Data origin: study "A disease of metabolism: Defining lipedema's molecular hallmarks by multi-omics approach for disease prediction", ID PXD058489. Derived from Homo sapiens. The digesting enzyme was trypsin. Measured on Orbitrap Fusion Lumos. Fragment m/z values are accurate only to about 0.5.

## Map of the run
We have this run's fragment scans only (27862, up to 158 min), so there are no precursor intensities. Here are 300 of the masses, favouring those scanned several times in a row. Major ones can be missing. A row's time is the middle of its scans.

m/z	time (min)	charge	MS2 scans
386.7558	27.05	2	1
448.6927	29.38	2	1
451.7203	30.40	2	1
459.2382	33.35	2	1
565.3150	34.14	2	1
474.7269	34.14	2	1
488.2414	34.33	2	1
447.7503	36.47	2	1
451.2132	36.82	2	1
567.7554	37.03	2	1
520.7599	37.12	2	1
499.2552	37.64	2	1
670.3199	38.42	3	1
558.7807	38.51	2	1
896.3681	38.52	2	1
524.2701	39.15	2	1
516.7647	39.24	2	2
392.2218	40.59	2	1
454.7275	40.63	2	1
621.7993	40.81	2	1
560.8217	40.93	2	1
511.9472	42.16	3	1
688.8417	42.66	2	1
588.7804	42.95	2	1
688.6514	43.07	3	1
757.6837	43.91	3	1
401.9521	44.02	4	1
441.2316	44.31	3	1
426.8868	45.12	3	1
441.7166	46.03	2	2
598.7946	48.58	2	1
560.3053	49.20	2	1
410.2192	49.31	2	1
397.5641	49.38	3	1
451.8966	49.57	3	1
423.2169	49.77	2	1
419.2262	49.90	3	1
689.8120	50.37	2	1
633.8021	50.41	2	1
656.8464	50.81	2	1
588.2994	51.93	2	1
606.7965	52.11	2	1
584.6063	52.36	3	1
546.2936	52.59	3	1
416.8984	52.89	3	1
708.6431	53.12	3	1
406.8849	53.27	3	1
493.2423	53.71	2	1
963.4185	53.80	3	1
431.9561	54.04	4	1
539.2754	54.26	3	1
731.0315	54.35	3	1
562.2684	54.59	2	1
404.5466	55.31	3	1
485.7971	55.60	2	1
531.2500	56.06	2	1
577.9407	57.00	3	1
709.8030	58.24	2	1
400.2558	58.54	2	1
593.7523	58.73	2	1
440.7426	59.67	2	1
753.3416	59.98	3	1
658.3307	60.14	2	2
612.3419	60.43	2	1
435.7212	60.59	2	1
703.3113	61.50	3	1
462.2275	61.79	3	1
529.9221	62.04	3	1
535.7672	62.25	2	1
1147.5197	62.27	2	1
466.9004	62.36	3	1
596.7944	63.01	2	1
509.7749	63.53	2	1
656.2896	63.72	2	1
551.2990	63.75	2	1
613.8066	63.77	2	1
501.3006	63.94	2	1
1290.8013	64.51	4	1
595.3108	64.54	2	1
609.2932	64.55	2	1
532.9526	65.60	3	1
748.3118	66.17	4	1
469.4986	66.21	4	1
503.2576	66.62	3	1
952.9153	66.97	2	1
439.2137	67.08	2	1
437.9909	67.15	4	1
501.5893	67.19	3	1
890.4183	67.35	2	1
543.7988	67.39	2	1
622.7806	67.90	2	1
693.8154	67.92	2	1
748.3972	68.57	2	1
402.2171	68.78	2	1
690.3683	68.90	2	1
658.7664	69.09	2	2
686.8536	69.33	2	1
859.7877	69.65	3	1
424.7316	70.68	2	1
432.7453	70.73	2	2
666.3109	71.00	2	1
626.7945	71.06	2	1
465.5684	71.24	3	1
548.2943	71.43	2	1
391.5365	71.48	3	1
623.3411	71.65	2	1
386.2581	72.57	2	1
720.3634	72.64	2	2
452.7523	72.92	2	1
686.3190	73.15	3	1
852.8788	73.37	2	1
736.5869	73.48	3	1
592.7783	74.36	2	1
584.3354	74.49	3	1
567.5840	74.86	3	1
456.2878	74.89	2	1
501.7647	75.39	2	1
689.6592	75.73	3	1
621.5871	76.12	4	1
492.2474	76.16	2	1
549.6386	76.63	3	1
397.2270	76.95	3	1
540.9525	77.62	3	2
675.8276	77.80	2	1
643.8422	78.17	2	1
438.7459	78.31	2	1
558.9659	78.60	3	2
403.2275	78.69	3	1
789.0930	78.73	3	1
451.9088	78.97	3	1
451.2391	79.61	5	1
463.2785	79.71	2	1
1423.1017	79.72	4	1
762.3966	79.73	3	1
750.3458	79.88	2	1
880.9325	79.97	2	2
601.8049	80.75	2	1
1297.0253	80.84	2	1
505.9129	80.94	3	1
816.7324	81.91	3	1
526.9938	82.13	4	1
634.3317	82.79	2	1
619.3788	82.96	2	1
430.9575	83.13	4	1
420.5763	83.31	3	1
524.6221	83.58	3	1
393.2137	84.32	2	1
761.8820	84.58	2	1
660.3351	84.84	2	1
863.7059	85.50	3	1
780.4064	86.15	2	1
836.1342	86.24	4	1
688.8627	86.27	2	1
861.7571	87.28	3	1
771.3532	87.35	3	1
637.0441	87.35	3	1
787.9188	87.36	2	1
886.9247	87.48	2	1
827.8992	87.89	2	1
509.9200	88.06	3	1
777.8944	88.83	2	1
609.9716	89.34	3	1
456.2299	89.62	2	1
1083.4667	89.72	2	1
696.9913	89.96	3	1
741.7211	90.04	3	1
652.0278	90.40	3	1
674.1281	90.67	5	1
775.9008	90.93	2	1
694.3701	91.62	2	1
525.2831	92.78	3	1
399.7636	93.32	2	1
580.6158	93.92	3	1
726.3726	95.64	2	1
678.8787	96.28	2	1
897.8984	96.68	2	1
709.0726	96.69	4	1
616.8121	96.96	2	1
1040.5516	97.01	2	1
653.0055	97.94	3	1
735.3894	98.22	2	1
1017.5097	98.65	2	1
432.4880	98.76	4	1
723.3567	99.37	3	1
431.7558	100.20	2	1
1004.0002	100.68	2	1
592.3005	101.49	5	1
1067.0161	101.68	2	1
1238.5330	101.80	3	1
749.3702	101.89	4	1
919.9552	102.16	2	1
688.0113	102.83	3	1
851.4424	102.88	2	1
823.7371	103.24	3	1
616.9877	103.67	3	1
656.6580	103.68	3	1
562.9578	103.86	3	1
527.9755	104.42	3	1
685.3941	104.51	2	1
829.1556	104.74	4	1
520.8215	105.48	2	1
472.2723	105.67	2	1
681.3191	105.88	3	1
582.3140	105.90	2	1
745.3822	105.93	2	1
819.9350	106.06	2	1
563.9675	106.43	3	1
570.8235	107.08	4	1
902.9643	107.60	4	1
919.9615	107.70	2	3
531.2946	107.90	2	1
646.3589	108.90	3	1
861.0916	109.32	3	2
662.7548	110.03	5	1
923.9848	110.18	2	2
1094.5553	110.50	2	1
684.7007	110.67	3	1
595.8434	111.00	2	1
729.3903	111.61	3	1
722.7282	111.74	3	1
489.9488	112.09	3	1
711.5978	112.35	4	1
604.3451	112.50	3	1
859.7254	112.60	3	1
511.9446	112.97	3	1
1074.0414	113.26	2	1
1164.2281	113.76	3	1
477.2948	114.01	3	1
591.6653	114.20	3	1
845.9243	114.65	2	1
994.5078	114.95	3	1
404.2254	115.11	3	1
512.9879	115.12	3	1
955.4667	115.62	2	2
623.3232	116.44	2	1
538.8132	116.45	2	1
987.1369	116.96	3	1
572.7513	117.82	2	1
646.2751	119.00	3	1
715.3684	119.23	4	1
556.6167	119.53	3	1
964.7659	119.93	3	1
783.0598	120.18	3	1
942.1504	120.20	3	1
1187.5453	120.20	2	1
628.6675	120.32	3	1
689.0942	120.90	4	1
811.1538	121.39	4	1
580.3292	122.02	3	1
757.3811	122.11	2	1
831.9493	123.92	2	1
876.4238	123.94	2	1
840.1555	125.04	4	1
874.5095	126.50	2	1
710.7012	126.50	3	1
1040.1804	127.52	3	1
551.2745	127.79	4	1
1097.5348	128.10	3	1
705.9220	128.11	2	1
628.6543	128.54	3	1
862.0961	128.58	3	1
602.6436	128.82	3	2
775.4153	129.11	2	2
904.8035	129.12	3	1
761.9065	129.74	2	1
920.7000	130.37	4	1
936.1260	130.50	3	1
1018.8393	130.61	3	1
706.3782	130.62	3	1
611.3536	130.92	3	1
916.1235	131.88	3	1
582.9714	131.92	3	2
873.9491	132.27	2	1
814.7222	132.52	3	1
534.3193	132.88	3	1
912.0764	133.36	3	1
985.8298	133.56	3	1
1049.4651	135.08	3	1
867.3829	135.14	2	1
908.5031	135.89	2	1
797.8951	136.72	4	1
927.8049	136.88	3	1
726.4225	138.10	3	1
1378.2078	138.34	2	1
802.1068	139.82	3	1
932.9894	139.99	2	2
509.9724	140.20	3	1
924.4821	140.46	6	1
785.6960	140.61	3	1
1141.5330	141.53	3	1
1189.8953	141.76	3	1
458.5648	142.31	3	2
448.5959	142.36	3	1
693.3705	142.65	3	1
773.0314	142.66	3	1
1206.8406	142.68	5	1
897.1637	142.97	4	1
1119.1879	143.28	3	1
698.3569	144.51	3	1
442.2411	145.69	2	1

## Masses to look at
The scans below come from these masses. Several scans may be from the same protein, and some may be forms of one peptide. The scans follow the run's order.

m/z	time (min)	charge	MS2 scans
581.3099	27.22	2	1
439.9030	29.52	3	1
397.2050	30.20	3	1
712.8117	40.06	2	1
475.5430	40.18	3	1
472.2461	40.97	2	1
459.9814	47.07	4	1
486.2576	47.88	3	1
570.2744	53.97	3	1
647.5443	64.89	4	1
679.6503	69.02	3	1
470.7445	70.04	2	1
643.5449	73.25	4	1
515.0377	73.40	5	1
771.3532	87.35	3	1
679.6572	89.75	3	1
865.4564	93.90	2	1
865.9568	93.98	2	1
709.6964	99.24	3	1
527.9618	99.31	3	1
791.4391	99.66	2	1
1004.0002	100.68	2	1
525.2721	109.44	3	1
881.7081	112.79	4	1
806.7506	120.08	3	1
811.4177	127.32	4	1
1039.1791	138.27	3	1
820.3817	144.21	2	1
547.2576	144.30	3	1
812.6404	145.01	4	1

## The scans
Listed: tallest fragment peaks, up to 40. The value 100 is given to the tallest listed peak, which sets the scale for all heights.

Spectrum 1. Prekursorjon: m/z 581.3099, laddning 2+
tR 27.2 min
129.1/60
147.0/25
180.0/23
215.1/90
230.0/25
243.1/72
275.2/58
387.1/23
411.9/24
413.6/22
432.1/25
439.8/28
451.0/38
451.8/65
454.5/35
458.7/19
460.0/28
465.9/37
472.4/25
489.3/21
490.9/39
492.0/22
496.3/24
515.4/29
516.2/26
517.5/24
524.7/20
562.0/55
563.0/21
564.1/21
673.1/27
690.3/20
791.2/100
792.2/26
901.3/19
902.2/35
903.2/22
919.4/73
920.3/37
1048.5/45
Best hit: IEQTQASEKK (prob. 99%)
From: Laminin subunit alpha-4 (LAMA4, Q16363)
Fragment assignments: y1-H2O+ = 129.1, y1+ = 147.0, a2+ = 215.1, b2+ = 243.1, y2+ = 275.2, y3-NH3+ or y7-H2O++ = 387.1, b4+ = 472.4, y4+ = 490.9, y9++ = 524.7, y5+ = 562.0, y5+ iso1 = 563.0, y6+ = 690.3, y7+ = 791.2, y7+ iso1 = 792.2, y8-H2O+ = 901.3, y8+ = 919.4, y8+ iso1 = 920.3, y9+ = 1048.5

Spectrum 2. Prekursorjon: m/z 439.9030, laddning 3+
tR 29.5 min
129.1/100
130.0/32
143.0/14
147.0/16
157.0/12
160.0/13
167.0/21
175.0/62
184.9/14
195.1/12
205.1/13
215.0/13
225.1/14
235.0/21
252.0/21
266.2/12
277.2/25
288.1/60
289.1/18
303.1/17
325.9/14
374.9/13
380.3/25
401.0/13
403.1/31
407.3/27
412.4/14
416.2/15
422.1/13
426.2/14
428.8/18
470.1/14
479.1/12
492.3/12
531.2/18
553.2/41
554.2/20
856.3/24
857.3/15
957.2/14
Best hit: KMTTSTDHLKR (prob. 99%)
From: Integrin alpha-1 (ITGA1, P56199)
Fragment assignments: y1-H2O+ = 157.0, y1+ = 175.0, b5-H2O++ = 266.2, y4++ = 277.2, y2+ = 303.1, y3+ = 416.2, y7++ = 428.8, y8-H2O++ = 470.1, y8++ = 479.1, b5-H2O+ = 531.2, y4+ = 553.2, y4+ iso1 = 554.2, y7+ = 856.3, y7+ iso1 = 857.3

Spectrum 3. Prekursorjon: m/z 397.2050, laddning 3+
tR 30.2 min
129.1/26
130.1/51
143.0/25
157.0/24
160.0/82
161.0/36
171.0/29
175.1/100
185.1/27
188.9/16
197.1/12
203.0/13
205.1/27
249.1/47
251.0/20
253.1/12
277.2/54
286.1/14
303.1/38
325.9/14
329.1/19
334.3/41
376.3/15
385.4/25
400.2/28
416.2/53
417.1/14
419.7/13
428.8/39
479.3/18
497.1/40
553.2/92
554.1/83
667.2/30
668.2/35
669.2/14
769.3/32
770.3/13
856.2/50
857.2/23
Compared with scan 2, this peptide measures about 128.09 Da lighter. The peaks in common include scan 2's y1+, y2+, y3+, y4+, y4++, y7+, y7++ and y8++.
Best hit: MTTSTDHLKR (prob. 99%)
From: Integrin alpha-1 (ITGA1, P56199)
Fragment assignments: y1-H2O+ = 157.0, y1+ = 175.1, a2+ = 205.1, y4++ = 277.2, y2-NH3+ or y7+++ = 286.1, y2+ = 303.1, b3+ or y5++ = 334.3, y6++ = 385.4, y3+ = 416.2, y3+ iso1 = 417.1, y7-H2O++ = 419.7, y7++ = 428.8, y8++ = 479.3, y4+ = 553.2, y5+ = 668.2, y5+ iso1 = 669.2, y6+ = 769.3, y6+ iso1 = 770.3, y7+ = 856.2, y7+ iso1 = 857.2

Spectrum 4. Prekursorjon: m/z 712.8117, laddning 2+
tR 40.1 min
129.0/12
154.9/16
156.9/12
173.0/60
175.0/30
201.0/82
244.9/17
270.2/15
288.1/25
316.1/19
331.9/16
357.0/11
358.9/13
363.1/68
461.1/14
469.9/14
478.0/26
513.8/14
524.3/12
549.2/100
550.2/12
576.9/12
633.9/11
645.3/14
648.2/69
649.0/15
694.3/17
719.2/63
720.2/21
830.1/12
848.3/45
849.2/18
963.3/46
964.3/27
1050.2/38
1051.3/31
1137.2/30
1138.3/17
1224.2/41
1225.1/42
Best hit: AESSSDEAVADTSR (prob. 99%)
From: Laminin subunit alpha-4 (LAMA4, Q16363)
Fragment assignments: y1-H2O+ = 156.9, a2+ = 173.0, y1+ = 175.0, b2+ = 201.0, y2-NH3+ = 244.9, b3+ = 288.1, b4-H2O+ = 357.0, y3+ = 363.1, y4-NH3+ = 461.1, y4+ = 478.0, y5+ = 549.2, y5+ iso1 = 550.2, y6+ = 648.2, y6+ iso1 = 649.0, y7+ = 719.2, y7+ iso1 = 720.2, y8+ = 848.3, y8+ iso1 = 849.2, y9+ = 963.3, y9+ iso1 = 964.3, y10+ = 1050.2, y10+ iso1 = 1051.3, y11+ = 1137.2, y11+ iso1 = 1138.3, y12+ = 1224.2

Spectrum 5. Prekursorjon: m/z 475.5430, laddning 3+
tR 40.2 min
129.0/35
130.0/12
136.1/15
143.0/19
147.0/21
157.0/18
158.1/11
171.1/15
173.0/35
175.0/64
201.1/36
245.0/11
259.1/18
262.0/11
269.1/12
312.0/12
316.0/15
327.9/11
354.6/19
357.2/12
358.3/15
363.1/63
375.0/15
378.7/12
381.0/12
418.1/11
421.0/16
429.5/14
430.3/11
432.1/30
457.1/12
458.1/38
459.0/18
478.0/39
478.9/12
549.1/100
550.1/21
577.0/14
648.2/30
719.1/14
Same neutral mass as scan 4, at another charge and at about the same time. The peaks in common include scan 4's y1+, y3+, y4+, y5+ and y6+.
Best hit: AESSSDEAVADTSR (prob. 99%)
From: Laminin subunit alpha-4 (LAMA4, Q16363)
Fragment assignments: y1-H2O+ = 157.0, a2+ = 173.0, y1+ = 175.0, y2-NH3+ = 245.0, y2+ = 262.0, y3+ = 363.1, b4+ = 375.0, y4+ = 478.0, y4+ iso1 = 478.9, y5+ = 549.1, y5+ iso1 = 550.1, y6+ = 648.2

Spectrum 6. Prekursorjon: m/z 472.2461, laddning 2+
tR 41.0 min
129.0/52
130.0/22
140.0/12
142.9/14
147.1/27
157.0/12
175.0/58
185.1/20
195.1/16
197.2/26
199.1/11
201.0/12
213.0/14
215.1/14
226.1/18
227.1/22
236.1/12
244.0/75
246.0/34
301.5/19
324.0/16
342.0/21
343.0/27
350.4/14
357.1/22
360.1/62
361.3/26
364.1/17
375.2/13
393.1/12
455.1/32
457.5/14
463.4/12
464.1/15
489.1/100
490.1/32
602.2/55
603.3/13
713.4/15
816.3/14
Best hit: [Gln->pyro-Glu]-QTEIEGKR (prob. 99%)
From: PALM2-AKAP2 fusion protein (PALM2AKAP2, Q9Y2D5)
Fragment assignments: y1-H2O+ = 157.0, y1+ = 175.0, a2+ = 185.1, b2+ = 213.0, y5++ = 301.5, b3-H2O+ = 324.0, b3+ = 342.0, y3+ = 360.1, b4+ = 455.1, p-H2O++ = 463.4, y4+ = 489.1, y4+ iso1 = 490.1, y5+ = 602.2, y5+ iso1 = 603.3

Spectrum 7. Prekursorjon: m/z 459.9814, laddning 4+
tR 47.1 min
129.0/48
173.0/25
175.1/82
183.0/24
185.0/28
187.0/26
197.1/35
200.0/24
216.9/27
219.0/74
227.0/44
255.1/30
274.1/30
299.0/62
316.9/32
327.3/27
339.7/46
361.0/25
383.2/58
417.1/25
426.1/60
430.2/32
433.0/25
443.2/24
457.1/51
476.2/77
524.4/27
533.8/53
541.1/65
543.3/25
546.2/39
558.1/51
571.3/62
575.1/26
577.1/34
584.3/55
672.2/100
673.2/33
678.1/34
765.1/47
Best hit: KVMVIVTDGESHDNHR (prob. 99%)
From: Integrin alpha-1 (ITGA1, P56199)
Fragment assignments: y1+ = 175.1, a2+ = 200.0, y5++ = 339.7, y6++ = 383.2, y3+ = 426.1, b12+++ = 433.0, y8++ = 476.2, y9++ = 533.8, y4+ = 541.1, a5+ = 543.3, b5+ = 571.3, y10-H2O++ = 575.1, y10++ = 584.3, y5+ = 678.1, y6+ = 765.1

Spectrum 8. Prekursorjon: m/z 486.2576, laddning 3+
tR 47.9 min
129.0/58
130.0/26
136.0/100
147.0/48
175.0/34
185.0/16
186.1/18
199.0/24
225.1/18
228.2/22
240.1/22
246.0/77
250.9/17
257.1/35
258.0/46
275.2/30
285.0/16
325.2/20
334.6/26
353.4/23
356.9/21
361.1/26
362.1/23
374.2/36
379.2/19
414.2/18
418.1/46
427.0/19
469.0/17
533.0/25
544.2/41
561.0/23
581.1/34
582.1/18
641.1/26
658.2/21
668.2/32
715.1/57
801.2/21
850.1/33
Best hit: KLHSSDMNGLVQK (prob. 99%)
From: Laminin subunit alpha-4 (LAMA4, Q16363)
Fragment assignments: y1-H2O+ = 129.0, y1+ = 147.0, b2-NH3+ = 225.1, y2-H2O+ = 257.1, y2+ = 275.2, b6++ = 334.6, b3-H2O+ = 361.1, y3+ = 374.2, b3+ = 379.2, y5+ = 544.2, y6+ = 658.2, b6+ = 668.2

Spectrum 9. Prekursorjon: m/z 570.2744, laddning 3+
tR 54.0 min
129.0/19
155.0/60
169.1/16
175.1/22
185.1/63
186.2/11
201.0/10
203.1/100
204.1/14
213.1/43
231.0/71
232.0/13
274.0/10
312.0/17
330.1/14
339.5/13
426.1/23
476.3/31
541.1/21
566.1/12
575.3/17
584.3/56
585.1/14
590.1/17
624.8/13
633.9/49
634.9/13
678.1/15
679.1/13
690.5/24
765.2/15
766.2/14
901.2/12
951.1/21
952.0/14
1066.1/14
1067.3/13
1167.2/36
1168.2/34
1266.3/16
Against scan 7, the neutral mass is about 128.10 Da lighter. Shared peaks include that scan's y1+, y3+, y4+, y5+, y5++, y6+, y8++ and y10++.
Best hit: VMVIVTDGESHDNHR (prob. 99%)
From: Integrin alpha-1 (ITGA1, P56199)
Fragment assignments: y1+ = 175.1, a2+ = 203.1, b2+ = 231.0, y2+ = 312.0, b3+ = 330.1, y5++ = 339.5, y3+ = 426.1, y8++ = 476.3, y4+ = 541.1, y10++ = 584.3, y11-H2O++ = 624.8, y11++ = 633.9, y5+ = 678.1, y12++ or b13-H2O++ = 690.5, y6+ = 765.2, y8+ = 951.1, y8+ iso1 = 952.0, y9+ = 1066.1, y10+ = 1167.2, y10+ iso1 = 1168.2, y11+ = 1266.3

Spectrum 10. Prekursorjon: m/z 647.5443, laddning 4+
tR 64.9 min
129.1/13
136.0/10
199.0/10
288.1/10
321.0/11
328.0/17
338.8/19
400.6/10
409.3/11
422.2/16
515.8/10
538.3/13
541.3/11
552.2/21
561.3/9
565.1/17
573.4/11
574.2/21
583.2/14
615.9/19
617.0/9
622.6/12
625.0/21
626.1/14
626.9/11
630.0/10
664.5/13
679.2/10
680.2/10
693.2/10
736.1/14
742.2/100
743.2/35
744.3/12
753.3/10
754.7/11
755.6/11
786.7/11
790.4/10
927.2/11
Best hit: ESM[Oxidation]DTINHASQLVEQAHDM[Oxidation]RDK (prob. 90%)
From: Laminin subunit alpha-4 (LAMA4, Q16363)
Fragment assignments: y1-H2O+ = 129.1, b2-H2O+ = 199.0, y6++ = 409.3, a5+ or b10++ = 552.2, y4+ = 565.1, y9++ = 573.4, b11++ = 615.9, y11++ = 679.2, y5+ = 680.2, b6+ = 693.2, y19+++ = 742.2, b14++ or y13++ = 786.7

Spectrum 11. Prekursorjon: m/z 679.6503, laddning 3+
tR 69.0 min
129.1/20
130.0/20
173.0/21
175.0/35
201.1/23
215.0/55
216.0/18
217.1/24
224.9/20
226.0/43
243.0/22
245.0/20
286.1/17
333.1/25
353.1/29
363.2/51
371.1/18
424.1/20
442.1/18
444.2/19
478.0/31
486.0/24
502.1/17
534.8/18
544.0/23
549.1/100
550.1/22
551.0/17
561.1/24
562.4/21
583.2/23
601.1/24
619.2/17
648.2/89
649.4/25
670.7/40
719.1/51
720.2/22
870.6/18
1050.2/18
Best hit: unknown

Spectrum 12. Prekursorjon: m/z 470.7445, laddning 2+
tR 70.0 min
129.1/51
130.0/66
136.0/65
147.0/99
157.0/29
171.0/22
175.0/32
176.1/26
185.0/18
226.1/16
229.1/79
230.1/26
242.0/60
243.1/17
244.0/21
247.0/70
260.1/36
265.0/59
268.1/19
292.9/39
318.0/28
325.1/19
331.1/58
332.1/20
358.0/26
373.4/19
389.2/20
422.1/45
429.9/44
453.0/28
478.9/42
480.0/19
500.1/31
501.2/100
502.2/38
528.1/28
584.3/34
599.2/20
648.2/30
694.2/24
Best hit: EYM[Oxidation]GLAIK (prob. 99%)
From: Laminin subunit alpha-4 (LAMA4, Q16363)
Fragment assignments: Y immonium = 136.0, y1+ = 147.0, y2+ = 260.1, a2+ = 265.0, b2+ = 292.9, y6++ = 325.1, y3+ = 331.1, b3-H2O+ = 422.1, y5+ = 501.2, y5+ iso1 = 502.2, y6+ = 648.2

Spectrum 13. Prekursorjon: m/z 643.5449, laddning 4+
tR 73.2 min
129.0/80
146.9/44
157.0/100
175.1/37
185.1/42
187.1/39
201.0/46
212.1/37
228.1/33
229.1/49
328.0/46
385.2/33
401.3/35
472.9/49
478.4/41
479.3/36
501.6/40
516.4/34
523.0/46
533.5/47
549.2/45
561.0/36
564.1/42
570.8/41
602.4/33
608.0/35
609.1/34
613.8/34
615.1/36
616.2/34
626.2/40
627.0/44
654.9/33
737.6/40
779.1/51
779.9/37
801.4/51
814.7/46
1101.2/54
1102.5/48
Best hit: ESM[Oxidation]DTINHASQLVEQAHDMRDK (prob. 90%)
From: Laminin subunit alpha-4 (LAMA4, Q16363)
Fragment assignments: y1-H2O+ = 129.0, y1+ = 146.9, b8++ = 472.9, y4+ = 549.2, y13++ = 779.1, y6+ = 801.4, y14++ or y21+++ = 814.7

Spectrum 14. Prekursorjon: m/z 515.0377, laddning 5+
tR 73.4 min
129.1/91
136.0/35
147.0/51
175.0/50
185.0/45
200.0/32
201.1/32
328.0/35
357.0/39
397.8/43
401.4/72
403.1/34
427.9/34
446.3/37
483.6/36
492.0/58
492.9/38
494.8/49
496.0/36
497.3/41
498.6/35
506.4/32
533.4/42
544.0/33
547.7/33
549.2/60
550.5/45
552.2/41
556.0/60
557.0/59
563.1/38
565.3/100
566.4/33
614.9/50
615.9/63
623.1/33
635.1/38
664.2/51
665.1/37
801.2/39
Same neutral mass as scan 13, at another charge and at about the same time. The peaks in common include scan 13's y1+, y4+ and y6+.
Best hit: ESM[Oxidation]DTINHASQLVEQAHDMRDK (prob. 90%)
From: Laminin subunit alpha-4 (LAMA4, Q16363)
Fragment assignments: y1+ = 147.0, y4+ = 549.2, b11++ = 615.9, y5+ = 664.2, y6+ = 801.2

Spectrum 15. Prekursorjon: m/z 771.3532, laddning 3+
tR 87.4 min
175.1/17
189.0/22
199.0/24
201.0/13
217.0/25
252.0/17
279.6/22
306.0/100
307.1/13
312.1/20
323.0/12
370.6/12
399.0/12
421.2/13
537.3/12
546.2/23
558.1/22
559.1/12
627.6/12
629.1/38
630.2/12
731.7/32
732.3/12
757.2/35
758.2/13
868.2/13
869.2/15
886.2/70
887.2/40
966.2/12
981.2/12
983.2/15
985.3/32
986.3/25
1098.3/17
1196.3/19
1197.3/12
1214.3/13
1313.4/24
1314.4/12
Best hit: ESMDTINHASQLVEQAHDMR (prob. 99%)
From: Laminin subunit alpha-4 (LAMA4, Q16363)
Fragment assignments: y1+ = 175.1, a2+ = 189.0, b2+ = 217.0, y4++ = 279.6, y2+ = 306.0, y4+ = 558.1, y5+ = 629.1, y5+ iso1 = 630.2, y6+ = 757.2, y6+ iso1 = 758.2, y7-H2O+ = 868.2, y7+ = 886.2, y7+ iso1 = 887.2, b9-H2O+ = 981.2, y17++ = 983.2, y8+ = 985.3, y8+ iso1 = 986.3, y9+ = 1098.3, b11-H2O+ = 1196.3, b11-H2O+ iso1 = 1197.3, b11+ = 1214.3, y11+ = 1313.4, y11+ iso1 = 1314.4

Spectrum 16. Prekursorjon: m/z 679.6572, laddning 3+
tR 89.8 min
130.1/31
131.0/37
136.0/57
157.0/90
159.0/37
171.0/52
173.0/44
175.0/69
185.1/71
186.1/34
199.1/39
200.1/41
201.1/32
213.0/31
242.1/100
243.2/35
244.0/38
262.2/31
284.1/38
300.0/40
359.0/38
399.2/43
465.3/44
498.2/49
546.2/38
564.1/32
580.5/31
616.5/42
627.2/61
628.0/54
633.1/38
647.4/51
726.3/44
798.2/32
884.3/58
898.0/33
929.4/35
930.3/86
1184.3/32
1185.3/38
Best hit: IQVSMM[Oxidation]FDGQSAVEVHSR (prob. 50%); IQVSM[Oxidation]MFDGQSAVEVHSR (prob. 50%)
The doubt is over which residue is modified.
From: Laminin subunit alpha-4 (LAMA4, Q16363)
Fragment assignments for the first candidate: y1-H2O+ = 157.0, y1+ = 175.0, b2+ = 242.1, y2+ = 262.2, y3+ = 399.2, y4+ = 498.2, y5+ = 627.2, b12-H2O++ = 647.4, y6+ = 726.3, y8+ = 884.3

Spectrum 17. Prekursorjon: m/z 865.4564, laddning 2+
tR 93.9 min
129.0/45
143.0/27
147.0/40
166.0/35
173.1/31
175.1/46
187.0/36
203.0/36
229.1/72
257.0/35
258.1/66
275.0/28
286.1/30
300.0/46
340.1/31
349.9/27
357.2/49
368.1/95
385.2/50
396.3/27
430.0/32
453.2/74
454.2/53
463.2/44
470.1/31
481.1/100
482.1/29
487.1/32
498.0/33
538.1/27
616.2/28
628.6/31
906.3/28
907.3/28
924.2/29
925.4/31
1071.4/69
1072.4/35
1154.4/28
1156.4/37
Best hit: RAYFNGQSFIASIQK (prob. 90%)
From: Laminin subunit alpha-4 (LAMA4, Q16363)
Fragment assignments: a1+ or y1-H2O+ = 129.0, y1+ = 147.0, y2+ = 275.0, b4+ = 538.1, b8-H2O+ = 906.3, b8+ = 924.2, b9+ = 1071.4, b9+ iso1 = 1072.4

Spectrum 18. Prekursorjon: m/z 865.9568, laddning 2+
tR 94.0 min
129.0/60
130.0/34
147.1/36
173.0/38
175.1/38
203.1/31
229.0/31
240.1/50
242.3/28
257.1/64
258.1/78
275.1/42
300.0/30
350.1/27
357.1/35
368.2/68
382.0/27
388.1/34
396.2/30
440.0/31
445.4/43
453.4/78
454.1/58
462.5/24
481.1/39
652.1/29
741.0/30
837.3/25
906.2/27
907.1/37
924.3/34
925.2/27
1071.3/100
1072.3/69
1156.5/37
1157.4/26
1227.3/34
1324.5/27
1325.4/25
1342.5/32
Best hit: RAYFNGQSFIASIQK at M+1 (prob. 99%)
From: Laminin subunit alpha-4 (LAMA4, Q16363)
Fragment assignments: a1+ or y1-H2O+ = 129.0, y1+ = 147.1, y2-H2O+ = 257.1, y2+ = 275.1, y3+ = 388.1, b8++ = 462.5, b5+ = 652.1, b7+ = 837.3, b8-H2O+ = 906.2, b8+ = 924.3, b9+ = 1071.3, b9+ iso1 = 1072.3, b12-H2O+ = 1324.5, b12-H2O+ iso1 = 1325.4, b12+ = 1342.5

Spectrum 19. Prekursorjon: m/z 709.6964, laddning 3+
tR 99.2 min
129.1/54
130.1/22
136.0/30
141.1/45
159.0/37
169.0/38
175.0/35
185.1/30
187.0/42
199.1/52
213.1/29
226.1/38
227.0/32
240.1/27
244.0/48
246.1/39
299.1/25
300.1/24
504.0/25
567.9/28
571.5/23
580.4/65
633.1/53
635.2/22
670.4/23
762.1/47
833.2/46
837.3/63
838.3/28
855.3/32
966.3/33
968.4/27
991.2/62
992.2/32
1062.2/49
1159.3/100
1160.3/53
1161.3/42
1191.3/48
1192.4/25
Best hit: EKWLLQGIPAGTAEEEEAR (prob. 99%)
From: PALM2-AKAP2 fusion protein (PALM2AKAP2, Q9Y2D5)
Fragment assignments: W immonium = 159.0, y1+ = 175.0, y2+ = 246.1, y4+ = 504.0, y11-NH3++ or y11-H2O++ = 571.5, y11++ = 580.4, y5+ = 633.1, y6+ = 762.1, y7+ = 833.2, b7+ = 855.3, b8+ = 968.4, y9+ = 991.2, y9+ iso1 = 992.2, y10+ = 1062.2, y11+ = 1159.3, y11+ iso1 = 1160.3

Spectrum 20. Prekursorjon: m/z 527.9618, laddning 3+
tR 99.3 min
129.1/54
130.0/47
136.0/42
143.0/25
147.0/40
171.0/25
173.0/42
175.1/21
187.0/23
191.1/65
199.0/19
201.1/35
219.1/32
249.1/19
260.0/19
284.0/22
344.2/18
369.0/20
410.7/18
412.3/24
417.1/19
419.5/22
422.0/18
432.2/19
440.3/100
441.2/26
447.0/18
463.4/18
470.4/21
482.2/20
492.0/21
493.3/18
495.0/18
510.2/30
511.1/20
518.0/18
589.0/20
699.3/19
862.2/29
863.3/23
Best hit: AFTSLSLYMKPPVK (prob. 90%)
From: Laminin subunit alpha-4 (LAMA4, Q16363)
Fragment assignments: y1-H2O+ = 129.1, Y immonium = 136.0, y1+ = 147.0, a2+ = 191.1, b2-H2O+ = 201.1, b2+ = 219.1, y7++ = 432.2, y4+ = 440.3, y4+ iso1 = 441.2, y6+ = 699.3, y7+ = 862.2

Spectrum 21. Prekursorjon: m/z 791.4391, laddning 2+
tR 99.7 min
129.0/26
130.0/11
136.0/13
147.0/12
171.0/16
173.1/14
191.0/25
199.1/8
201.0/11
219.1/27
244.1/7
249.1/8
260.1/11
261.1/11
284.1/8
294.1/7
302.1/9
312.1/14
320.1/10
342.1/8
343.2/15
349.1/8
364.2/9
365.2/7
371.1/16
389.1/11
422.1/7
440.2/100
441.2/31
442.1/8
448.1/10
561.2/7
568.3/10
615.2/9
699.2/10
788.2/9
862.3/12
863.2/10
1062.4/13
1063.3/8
Same neutral mass as scan 20, in a different charge state and at about the same time. The peaks in common include that scan's b2+, y1+, y4+, y6+ and y7+.
Best hit: AFTSLSLYMKPPVK (prob. 99%)
From: Laminin subunit alpha-4 (LAMA4, Q16363)
Fragment assignments: y1-H2O+ = 129.0, Y immonium = 136.0, y1+ = 147.0, a2+ = 191.0, b2-H2O+ = 201.0, b2+ = 219.1, b3-H2O+ = 302.1, b3+ = 320.1, y3+ = 343.2, b4-H2O+ = 389.1, y4-H2O+ = 422.1, y4+ = 440.2, y4+ iso1 = 441.2, y5+ = 568.3, y6+ = 699.2, y7+ = 862.3, y9+ = 1062.4, y9+ iso1 = 1063.3

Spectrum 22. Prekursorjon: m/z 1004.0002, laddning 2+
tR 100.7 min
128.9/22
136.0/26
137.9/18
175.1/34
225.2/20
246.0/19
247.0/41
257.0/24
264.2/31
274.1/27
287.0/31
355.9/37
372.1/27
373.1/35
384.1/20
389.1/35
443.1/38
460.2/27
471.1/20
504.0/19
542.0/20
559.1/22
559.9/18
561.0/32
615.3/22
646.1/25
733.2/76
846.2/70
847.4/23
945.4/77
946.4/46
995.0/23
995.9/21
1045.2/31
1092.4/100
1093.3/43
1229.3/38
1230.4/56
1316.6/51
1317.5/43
Best hit: QYNDGLSHFVISSVSPTR (prob. 99%)
From: Laminin subunit alpha-4 (LAMA4, Q16363)
Fragment assignments: Y immonium = 136.0, y1+ = 175.1, a2+ = 264.2, b2-H2O+ = 274.1, y3+ = 373.1, b3-NH3+ = 389.1, y4+ = 460.2, b4-NH3+ = 504.0, y5+ = 559.1, b5-NH3+ = 561.0, y11++ = 615.3, y6+ = 646.1, y7+ = 733.2, y8+ = 846.2, y8+ iso1 = 847.4, y9+ = 945.4, y9+ iso1 = 946.4, p-H2O++ = 995.0, y10+ = 1092.4, y10+ iso1 = 1093.3, y11+ = 1229.3, y12+ = 1316.6, y12+ iso1 = 1317.5

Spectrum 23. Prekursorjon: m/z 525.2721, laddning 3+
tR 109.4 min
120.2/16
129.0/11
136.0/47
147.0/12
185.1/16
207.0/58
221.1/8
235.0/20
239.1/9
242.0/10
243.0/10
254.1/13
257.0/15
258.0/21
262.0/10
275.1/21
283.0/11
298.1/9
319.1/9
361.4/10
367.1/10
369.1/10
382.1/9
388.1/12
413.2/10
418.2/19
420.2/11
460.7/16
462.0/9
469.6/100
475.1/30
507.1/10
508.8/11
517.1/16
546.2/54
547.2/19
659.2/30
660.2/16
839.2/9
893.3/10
Compared with scan 17, this peptide measures about 156.10 Da lighter. Shared peaks include scan 17's y1+ and y2+. Moved by the same mass: that scan's b4+ to 382.1 (b3+ here).
Best hit: AYFNGQSFIASIQK (prob. 99%)
From: Laminin subunit alpha-4 (LAMA4, Q16363)
Fragment assignments: y1-H2O+ = 129.0, Y immonium = 136.0, y1+ = 147.0, a2+ = 207.0, b2+ = 235.0, y2-H2O+ = 257.0, y2-NH3+ = 258.0, y2+ = 275.1, b3+ = 382.1, y3+ = 388.1, y4+ = 475.1, y5+ = 546.2, y5+ iso1 = 547.2, y6+ = 659.2, y6+ iso1 = 660.2, y8+ = 893.3

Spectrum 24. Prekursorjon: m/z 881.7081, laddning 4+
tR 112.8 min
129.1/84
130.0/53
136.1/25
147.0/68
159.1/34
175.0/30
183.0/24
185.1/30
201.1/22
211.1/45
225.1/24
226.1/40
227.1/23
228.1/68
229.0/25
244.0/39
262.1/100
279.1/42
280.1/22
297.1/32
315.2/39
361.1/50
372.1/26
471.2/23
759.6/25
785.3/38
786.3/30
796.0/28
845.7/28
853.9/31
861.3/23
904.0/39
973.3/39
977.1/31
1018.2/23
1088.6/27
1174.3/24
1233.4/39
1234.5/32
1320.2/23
Best hit: VQSVDKQYNDGLSHFVISSVSPTRYELIVDK (prob. 90%)
From: Laminin subunit alpha-4 (LAMA4, Q16363)
Fragment assignments: y1-H2O+ = 129.1, Y immonium = 136.1, y1+ = 147.0, b2+ = 228.1, y2-H2O+ = 244.0, y2+ = 262.1, b3+ = 315.2, y3+ = 361.1, b7+ = 785.3, y15++ = 853.9, y16++ = 904.0, y17++ = 977.1, y21++ = 1174.3, y10+ = 1233.4

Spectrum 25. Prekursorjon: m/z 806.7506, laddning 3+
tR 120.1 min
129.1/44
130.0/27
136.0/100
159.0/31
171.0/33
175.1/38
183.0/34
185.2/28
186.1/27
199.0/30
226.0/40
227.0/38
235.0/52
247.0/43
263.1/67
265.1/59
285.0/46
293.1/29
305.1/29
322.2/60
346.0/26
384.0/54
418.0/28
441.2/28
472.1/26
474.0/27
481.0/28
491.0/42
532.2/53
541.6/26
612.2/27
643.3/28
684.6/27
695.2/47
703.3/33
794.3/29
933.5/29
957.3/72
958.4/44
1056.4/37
Best hit: EYMGLAIKNDNLVYVYNLGTK (prob. 90%)
From: Laminin subunit alpha-4 (LAMA4, Q16363)
Fragment assignments: Y immonium = 136.0, a2+ = 265.1, b2+ = 293.1, y3+ = 305.1, y4+ = 418.0, b4+ = 481.0, y5+ = 532.2, y6+ = 695.2, y7+ = 794.3, y8+ = 957.3, y8+ iso1 = 958.4, y9+ = 1056.4

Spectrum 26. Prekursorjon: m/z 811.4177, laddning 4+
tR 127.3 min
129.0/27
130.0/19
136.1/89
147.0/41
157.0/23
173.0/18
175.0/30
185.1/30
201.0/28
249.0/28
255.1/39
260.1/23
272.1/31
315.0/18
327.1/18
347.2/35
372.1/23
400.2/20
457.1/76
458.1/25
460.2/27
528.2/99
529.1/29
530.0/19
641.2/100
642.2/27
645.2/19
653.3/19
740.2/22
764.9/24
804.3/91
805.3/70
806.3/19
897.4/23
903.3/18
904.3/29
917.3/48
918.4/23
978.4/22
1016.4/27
Best hit: KNEPLASYLGYTVNSATASSGDVLYIAGQPR (prob. 90%)
From: Integrin alpha-1 (ITGA1, P56199)
Fragment assignments: Y immonium = 136.1, y1-H2O+ = 157.0, y1+ = 175.0, y2-NH3+ = 255.1, y2+ = 272.1, b6++ = 327.1, b3+ = 372.1, y3+ = 400.2, y4+ = 457.1, y4+ iso1 = 458.1, y5+ = 528.2, y5+ iso1 = 529.1, y6+ = 641.2, y6+ iso1 = 642.2, b6+ = 653.3, b7+ = 740.2, y7+ = 804.3, b8+ = 903.3, y18++ = 904.3, y8+ = 917.3, y8+ iso1 = 918.4, b9+ or y9+ = 1016.4

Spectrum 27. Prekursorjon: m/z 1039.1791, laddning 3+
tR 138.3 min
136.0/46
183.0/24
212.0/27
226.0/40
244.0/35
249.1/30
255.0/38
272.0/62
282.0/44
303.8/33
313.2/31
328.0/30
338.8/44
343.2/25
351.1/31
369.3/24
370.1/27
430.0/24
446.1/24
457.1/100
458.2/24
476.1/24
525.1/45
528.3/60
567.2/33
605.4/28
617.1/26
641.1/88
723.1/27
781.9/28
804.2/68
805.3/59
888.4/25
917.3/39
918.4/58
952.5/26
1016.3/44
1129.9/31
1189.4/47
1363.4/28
Relative to scan 26, the neutral mass is about 127.13 Da lighter. Recurring here: that scan's y2+, y4+, y5+, y6+, y7+ and y8+.
Best hit: NEPLASYLGYTVN[Deamidated]SATASSGDVLYIAGQPR (prob. 55%)
From: Integrin alpha-1 (ITGA1, P56199), if the peptide is right
Fragment assignments: Y immonium = 136.0, b2-H2O+ = 226.0, b2+ = 244.0, y2+ = 272.0, a3+ = 313.2, y4+ = 457.1, y4+ iso1 = 458.2, b5+ = 525.1, y5+ = 528.3, b11++ = 605.4, y6+ = 641.1, y7+ = 804.2, b8+ = 888.4, y8+ = 917.3, y9+ = 1016.3

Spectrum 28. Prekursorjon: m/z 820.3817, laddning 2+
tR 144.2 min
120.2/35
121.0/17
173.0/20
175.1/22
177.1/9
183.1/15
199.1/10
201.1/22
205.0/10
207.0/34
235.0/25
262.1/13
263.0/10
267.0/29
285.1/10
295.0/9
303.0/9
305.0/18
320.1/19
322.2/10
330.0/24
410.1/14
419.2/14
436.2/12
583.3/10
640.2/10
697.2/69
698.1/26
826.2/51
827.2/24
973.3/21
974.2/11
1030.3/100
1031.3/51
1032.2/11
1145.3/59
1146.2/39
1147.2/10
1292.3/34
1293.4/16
Best hit: ISFFDGFEGGFNFR (prob. 99%)
From: Laminin subunit alpha-4 (LAMA4, Q16363)
Fragment assignments: F immonium = 120.2, a2+ = 173.0, y1+ = 175.1, b2-H2O+ = 183.1, b2+ = 201.1, y2-NH3+ = 305.0, a3+ = 320.1, y2+ = 322.2, b3-H2O+ = 330.0, y3-NH3+ = 419.2, y3+ = 436.2, y4+ = 583.3, y5+ = 640.2, y6+ = 697.2, y6+ iso1 = 698.1, y7+ = 826.2, y7+ iso1 = 827.2, y8+ = 973.3, y8+ iso1 = 974.2, y9+ = 1030.3, y9+ iso1 = 1031.3, y10+ = 1145.3, y10+ iso1 = 1146.2, y11+ = 1292.3, y11+ iso1 = 1293.4

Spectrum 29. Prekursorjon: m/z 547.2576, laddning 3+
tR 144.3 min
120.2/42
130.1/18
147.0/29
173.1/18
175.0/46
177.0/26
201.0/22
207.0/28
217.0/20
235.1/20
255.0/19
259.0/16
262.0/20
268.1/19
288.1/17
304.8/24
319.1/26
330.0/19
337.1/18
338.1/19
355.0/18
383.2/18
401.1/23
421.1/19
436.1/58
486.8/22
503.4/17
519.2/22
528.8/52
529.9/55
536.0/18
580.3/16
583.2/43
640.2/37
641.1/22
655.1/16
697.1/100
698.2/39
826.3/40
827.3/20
The same neutral mass as scan 28, at another charge and at about the same time. The peaks in common include that scan's b2+, y1+, y3+, y4+, y5+, y6+ and y7+.
Best hit: ISFFDGFEGGFNFR (prob. 99%)
From: Laminin subunit alpha-4 (LAMA4, Q16363)
Fragment assignments: a2+ = 173.1, y1+ = 175.0, b2+ = 201.0, b3-H2O+ = 330.0, y3+ = 436.1, y4+ = 583.2, y5+ = 640.2, y6+ = 697.1, y6+ iso1 = 698.2, y7+ = 826.3, y7+ iso1 = 827.3

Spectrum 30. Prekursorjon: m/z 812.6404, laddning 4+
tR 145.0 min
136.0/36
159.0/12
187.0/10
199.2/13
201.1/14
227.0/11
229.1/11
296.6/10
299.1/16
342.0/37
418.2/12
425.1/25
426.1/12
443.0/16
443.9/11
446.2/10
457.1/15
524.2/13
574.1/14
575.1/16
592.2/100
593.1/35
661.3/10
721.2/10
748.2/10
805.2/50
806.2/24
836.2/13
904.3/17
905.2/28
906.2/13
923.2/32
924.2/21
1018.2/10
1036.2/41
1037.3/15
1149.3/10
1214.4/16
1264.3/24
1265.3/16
Best hit: KGEFSGDDSLLDLDPEDTVFYVGGVPSNFK (prob. 90%)
From: Laminin subunit alpha-4 (LAMA4, Q16363)
Fragment assignments: Y immonium = 136.0, y5++ = 296.6, y5-H2O+ = 574.1, y5-NH3+ or b11++ = 575.1, y5+ = 592.2, y5+ iso1 = 593.1, b7+ = 721.2, y7+ = 748.2, y8+ = 805.2, y8+ iso1 = 806.2, b8+ = 836.2, y9+ = 904.3, b9-H2O+ = 905.2, b9-H2O+ iso1 = 906.2, b9+ = 923.2, b9+ iso1 = 924.2, b10-H2O+ = 1018.2, b10+ = 1036.2, b10+ iso1 = 1037.3, b11+ = 1149.3, y11+ = 1214.4, b12+ or y23++ = 1264.3

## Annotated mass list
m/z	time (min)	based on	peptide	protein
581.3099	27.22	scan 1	IEQTQASEKK	LAMA4
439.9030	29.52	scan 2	KMTTSTDHLKR	ITGA1
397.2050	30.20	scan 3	MTTSTDHLKR	ITGA1
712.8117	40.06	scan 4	AESSSDEAVADTSR	LAMA4
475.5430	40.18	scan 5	AESSSDEAVADTSR	LAMA4
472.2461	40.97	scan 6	[Gln->pyro-Glu]-QTEIEGKR	PALM2AKAP2
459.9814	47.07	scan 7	KVMVIVTDGESHDNHR	ITGA1
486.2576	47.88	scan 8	KLHSSDMNGLVQK	LAMA4
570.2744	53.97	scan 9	VMVIVTDGESHDNHR	ITGA1
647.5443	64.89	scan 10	ESM[Oxidation]DTINHASQLVEQAHDM[Oxidation]RDK	LAMA4
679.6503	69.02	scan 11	unknown	-
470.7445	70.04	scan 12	EYM[Oxidation]GLAIK	LAMA4
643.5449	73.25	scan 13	ESM[Oxidation]DTINHASQLVEQAHDMRDK	LAMA4
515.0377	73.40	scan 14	ESM[Oxidation]DTINHASQLVEQAHDMRDK	LAMA4
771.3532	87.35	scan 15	ESMDTINHASQLVEQAHDMR	LAMA4
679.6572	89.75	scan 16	IQVSMM[Oxidation]FDGQSAVEVHSR (site uncertain)	LAMA4
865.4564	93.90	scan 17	RAYFNGQSFIASIQK	LAMA4
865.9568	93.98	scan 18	RAYFNGQSFIASIQK at M+1	LAMA4
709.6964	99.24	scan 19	EKWLLQGIPAGTAEEEEAR	PALM2AKAP2
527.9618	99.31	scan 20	AFTSLSLYMKPPVK	LAMA4
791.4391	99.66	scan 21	AFTSLSLYMKPPVK	LAMA4
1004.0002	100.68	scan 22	QYNDGLSHFVISSVSPTR	LAMA4
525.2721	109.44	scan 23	AYFNGQSFIASIQK	LAMA4
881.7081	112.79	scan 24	VQSVDKQYNDGLSHFVISSVSPTRYELIVDK	LAMA4
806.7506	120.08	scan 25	EYMGLAIKNDNLVYVYNLGTK	LAMA4
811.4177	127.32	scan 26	KNEPLASYLGYTVNSATASSGDVLYIAGQPR	ITGA1
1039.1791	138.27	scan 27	NEPLASYLGYTVN[Deamidated]SATASSGDVLYIAGQPR (uncertain)	ITGA1, if the peptide is right
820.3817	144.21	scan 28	ISFFDGFEGGFNFR	LAMA4
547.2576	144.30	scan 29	ISFFDGFEGGFNFR	LAMA4
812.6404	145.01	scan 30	KGEFSGDDSLLDLDPEDTVFYVGGVPSNFK	LAMA4

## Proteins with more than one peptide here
- Scans 1, 4, 5, 8, 10, 12, 13, 14, 15, 16, 17, 18, 20, 21, 22, 23, 24, 25, 28, 29 and 30: 15 peptides of Laminin subunit alpha-4 (LAMA4, Q16363). These scans cover residues 373-394, 607-619, 683-696, 832-849, 857-870, 893-913, 963-992, 1236-1264, 1300-1330 and 1343-1352 of its 1823 residues.
- Scans 2, 3, 7, 9 and 26: 5 peptides of Integrin alpha-1 (ITGA1, P56199). These scans cover residues 274-289, 428-458 and 1046-1056 of its 1179 residues. Scan 27 may belong here too.
- Scans 6 and 19: 2 peptides of PALM2-AKAP2 fusion protein (PALM2AKAP2, Q9Y2D5). These scans cover residues 21-28 and 48-66 of its 1103 residues.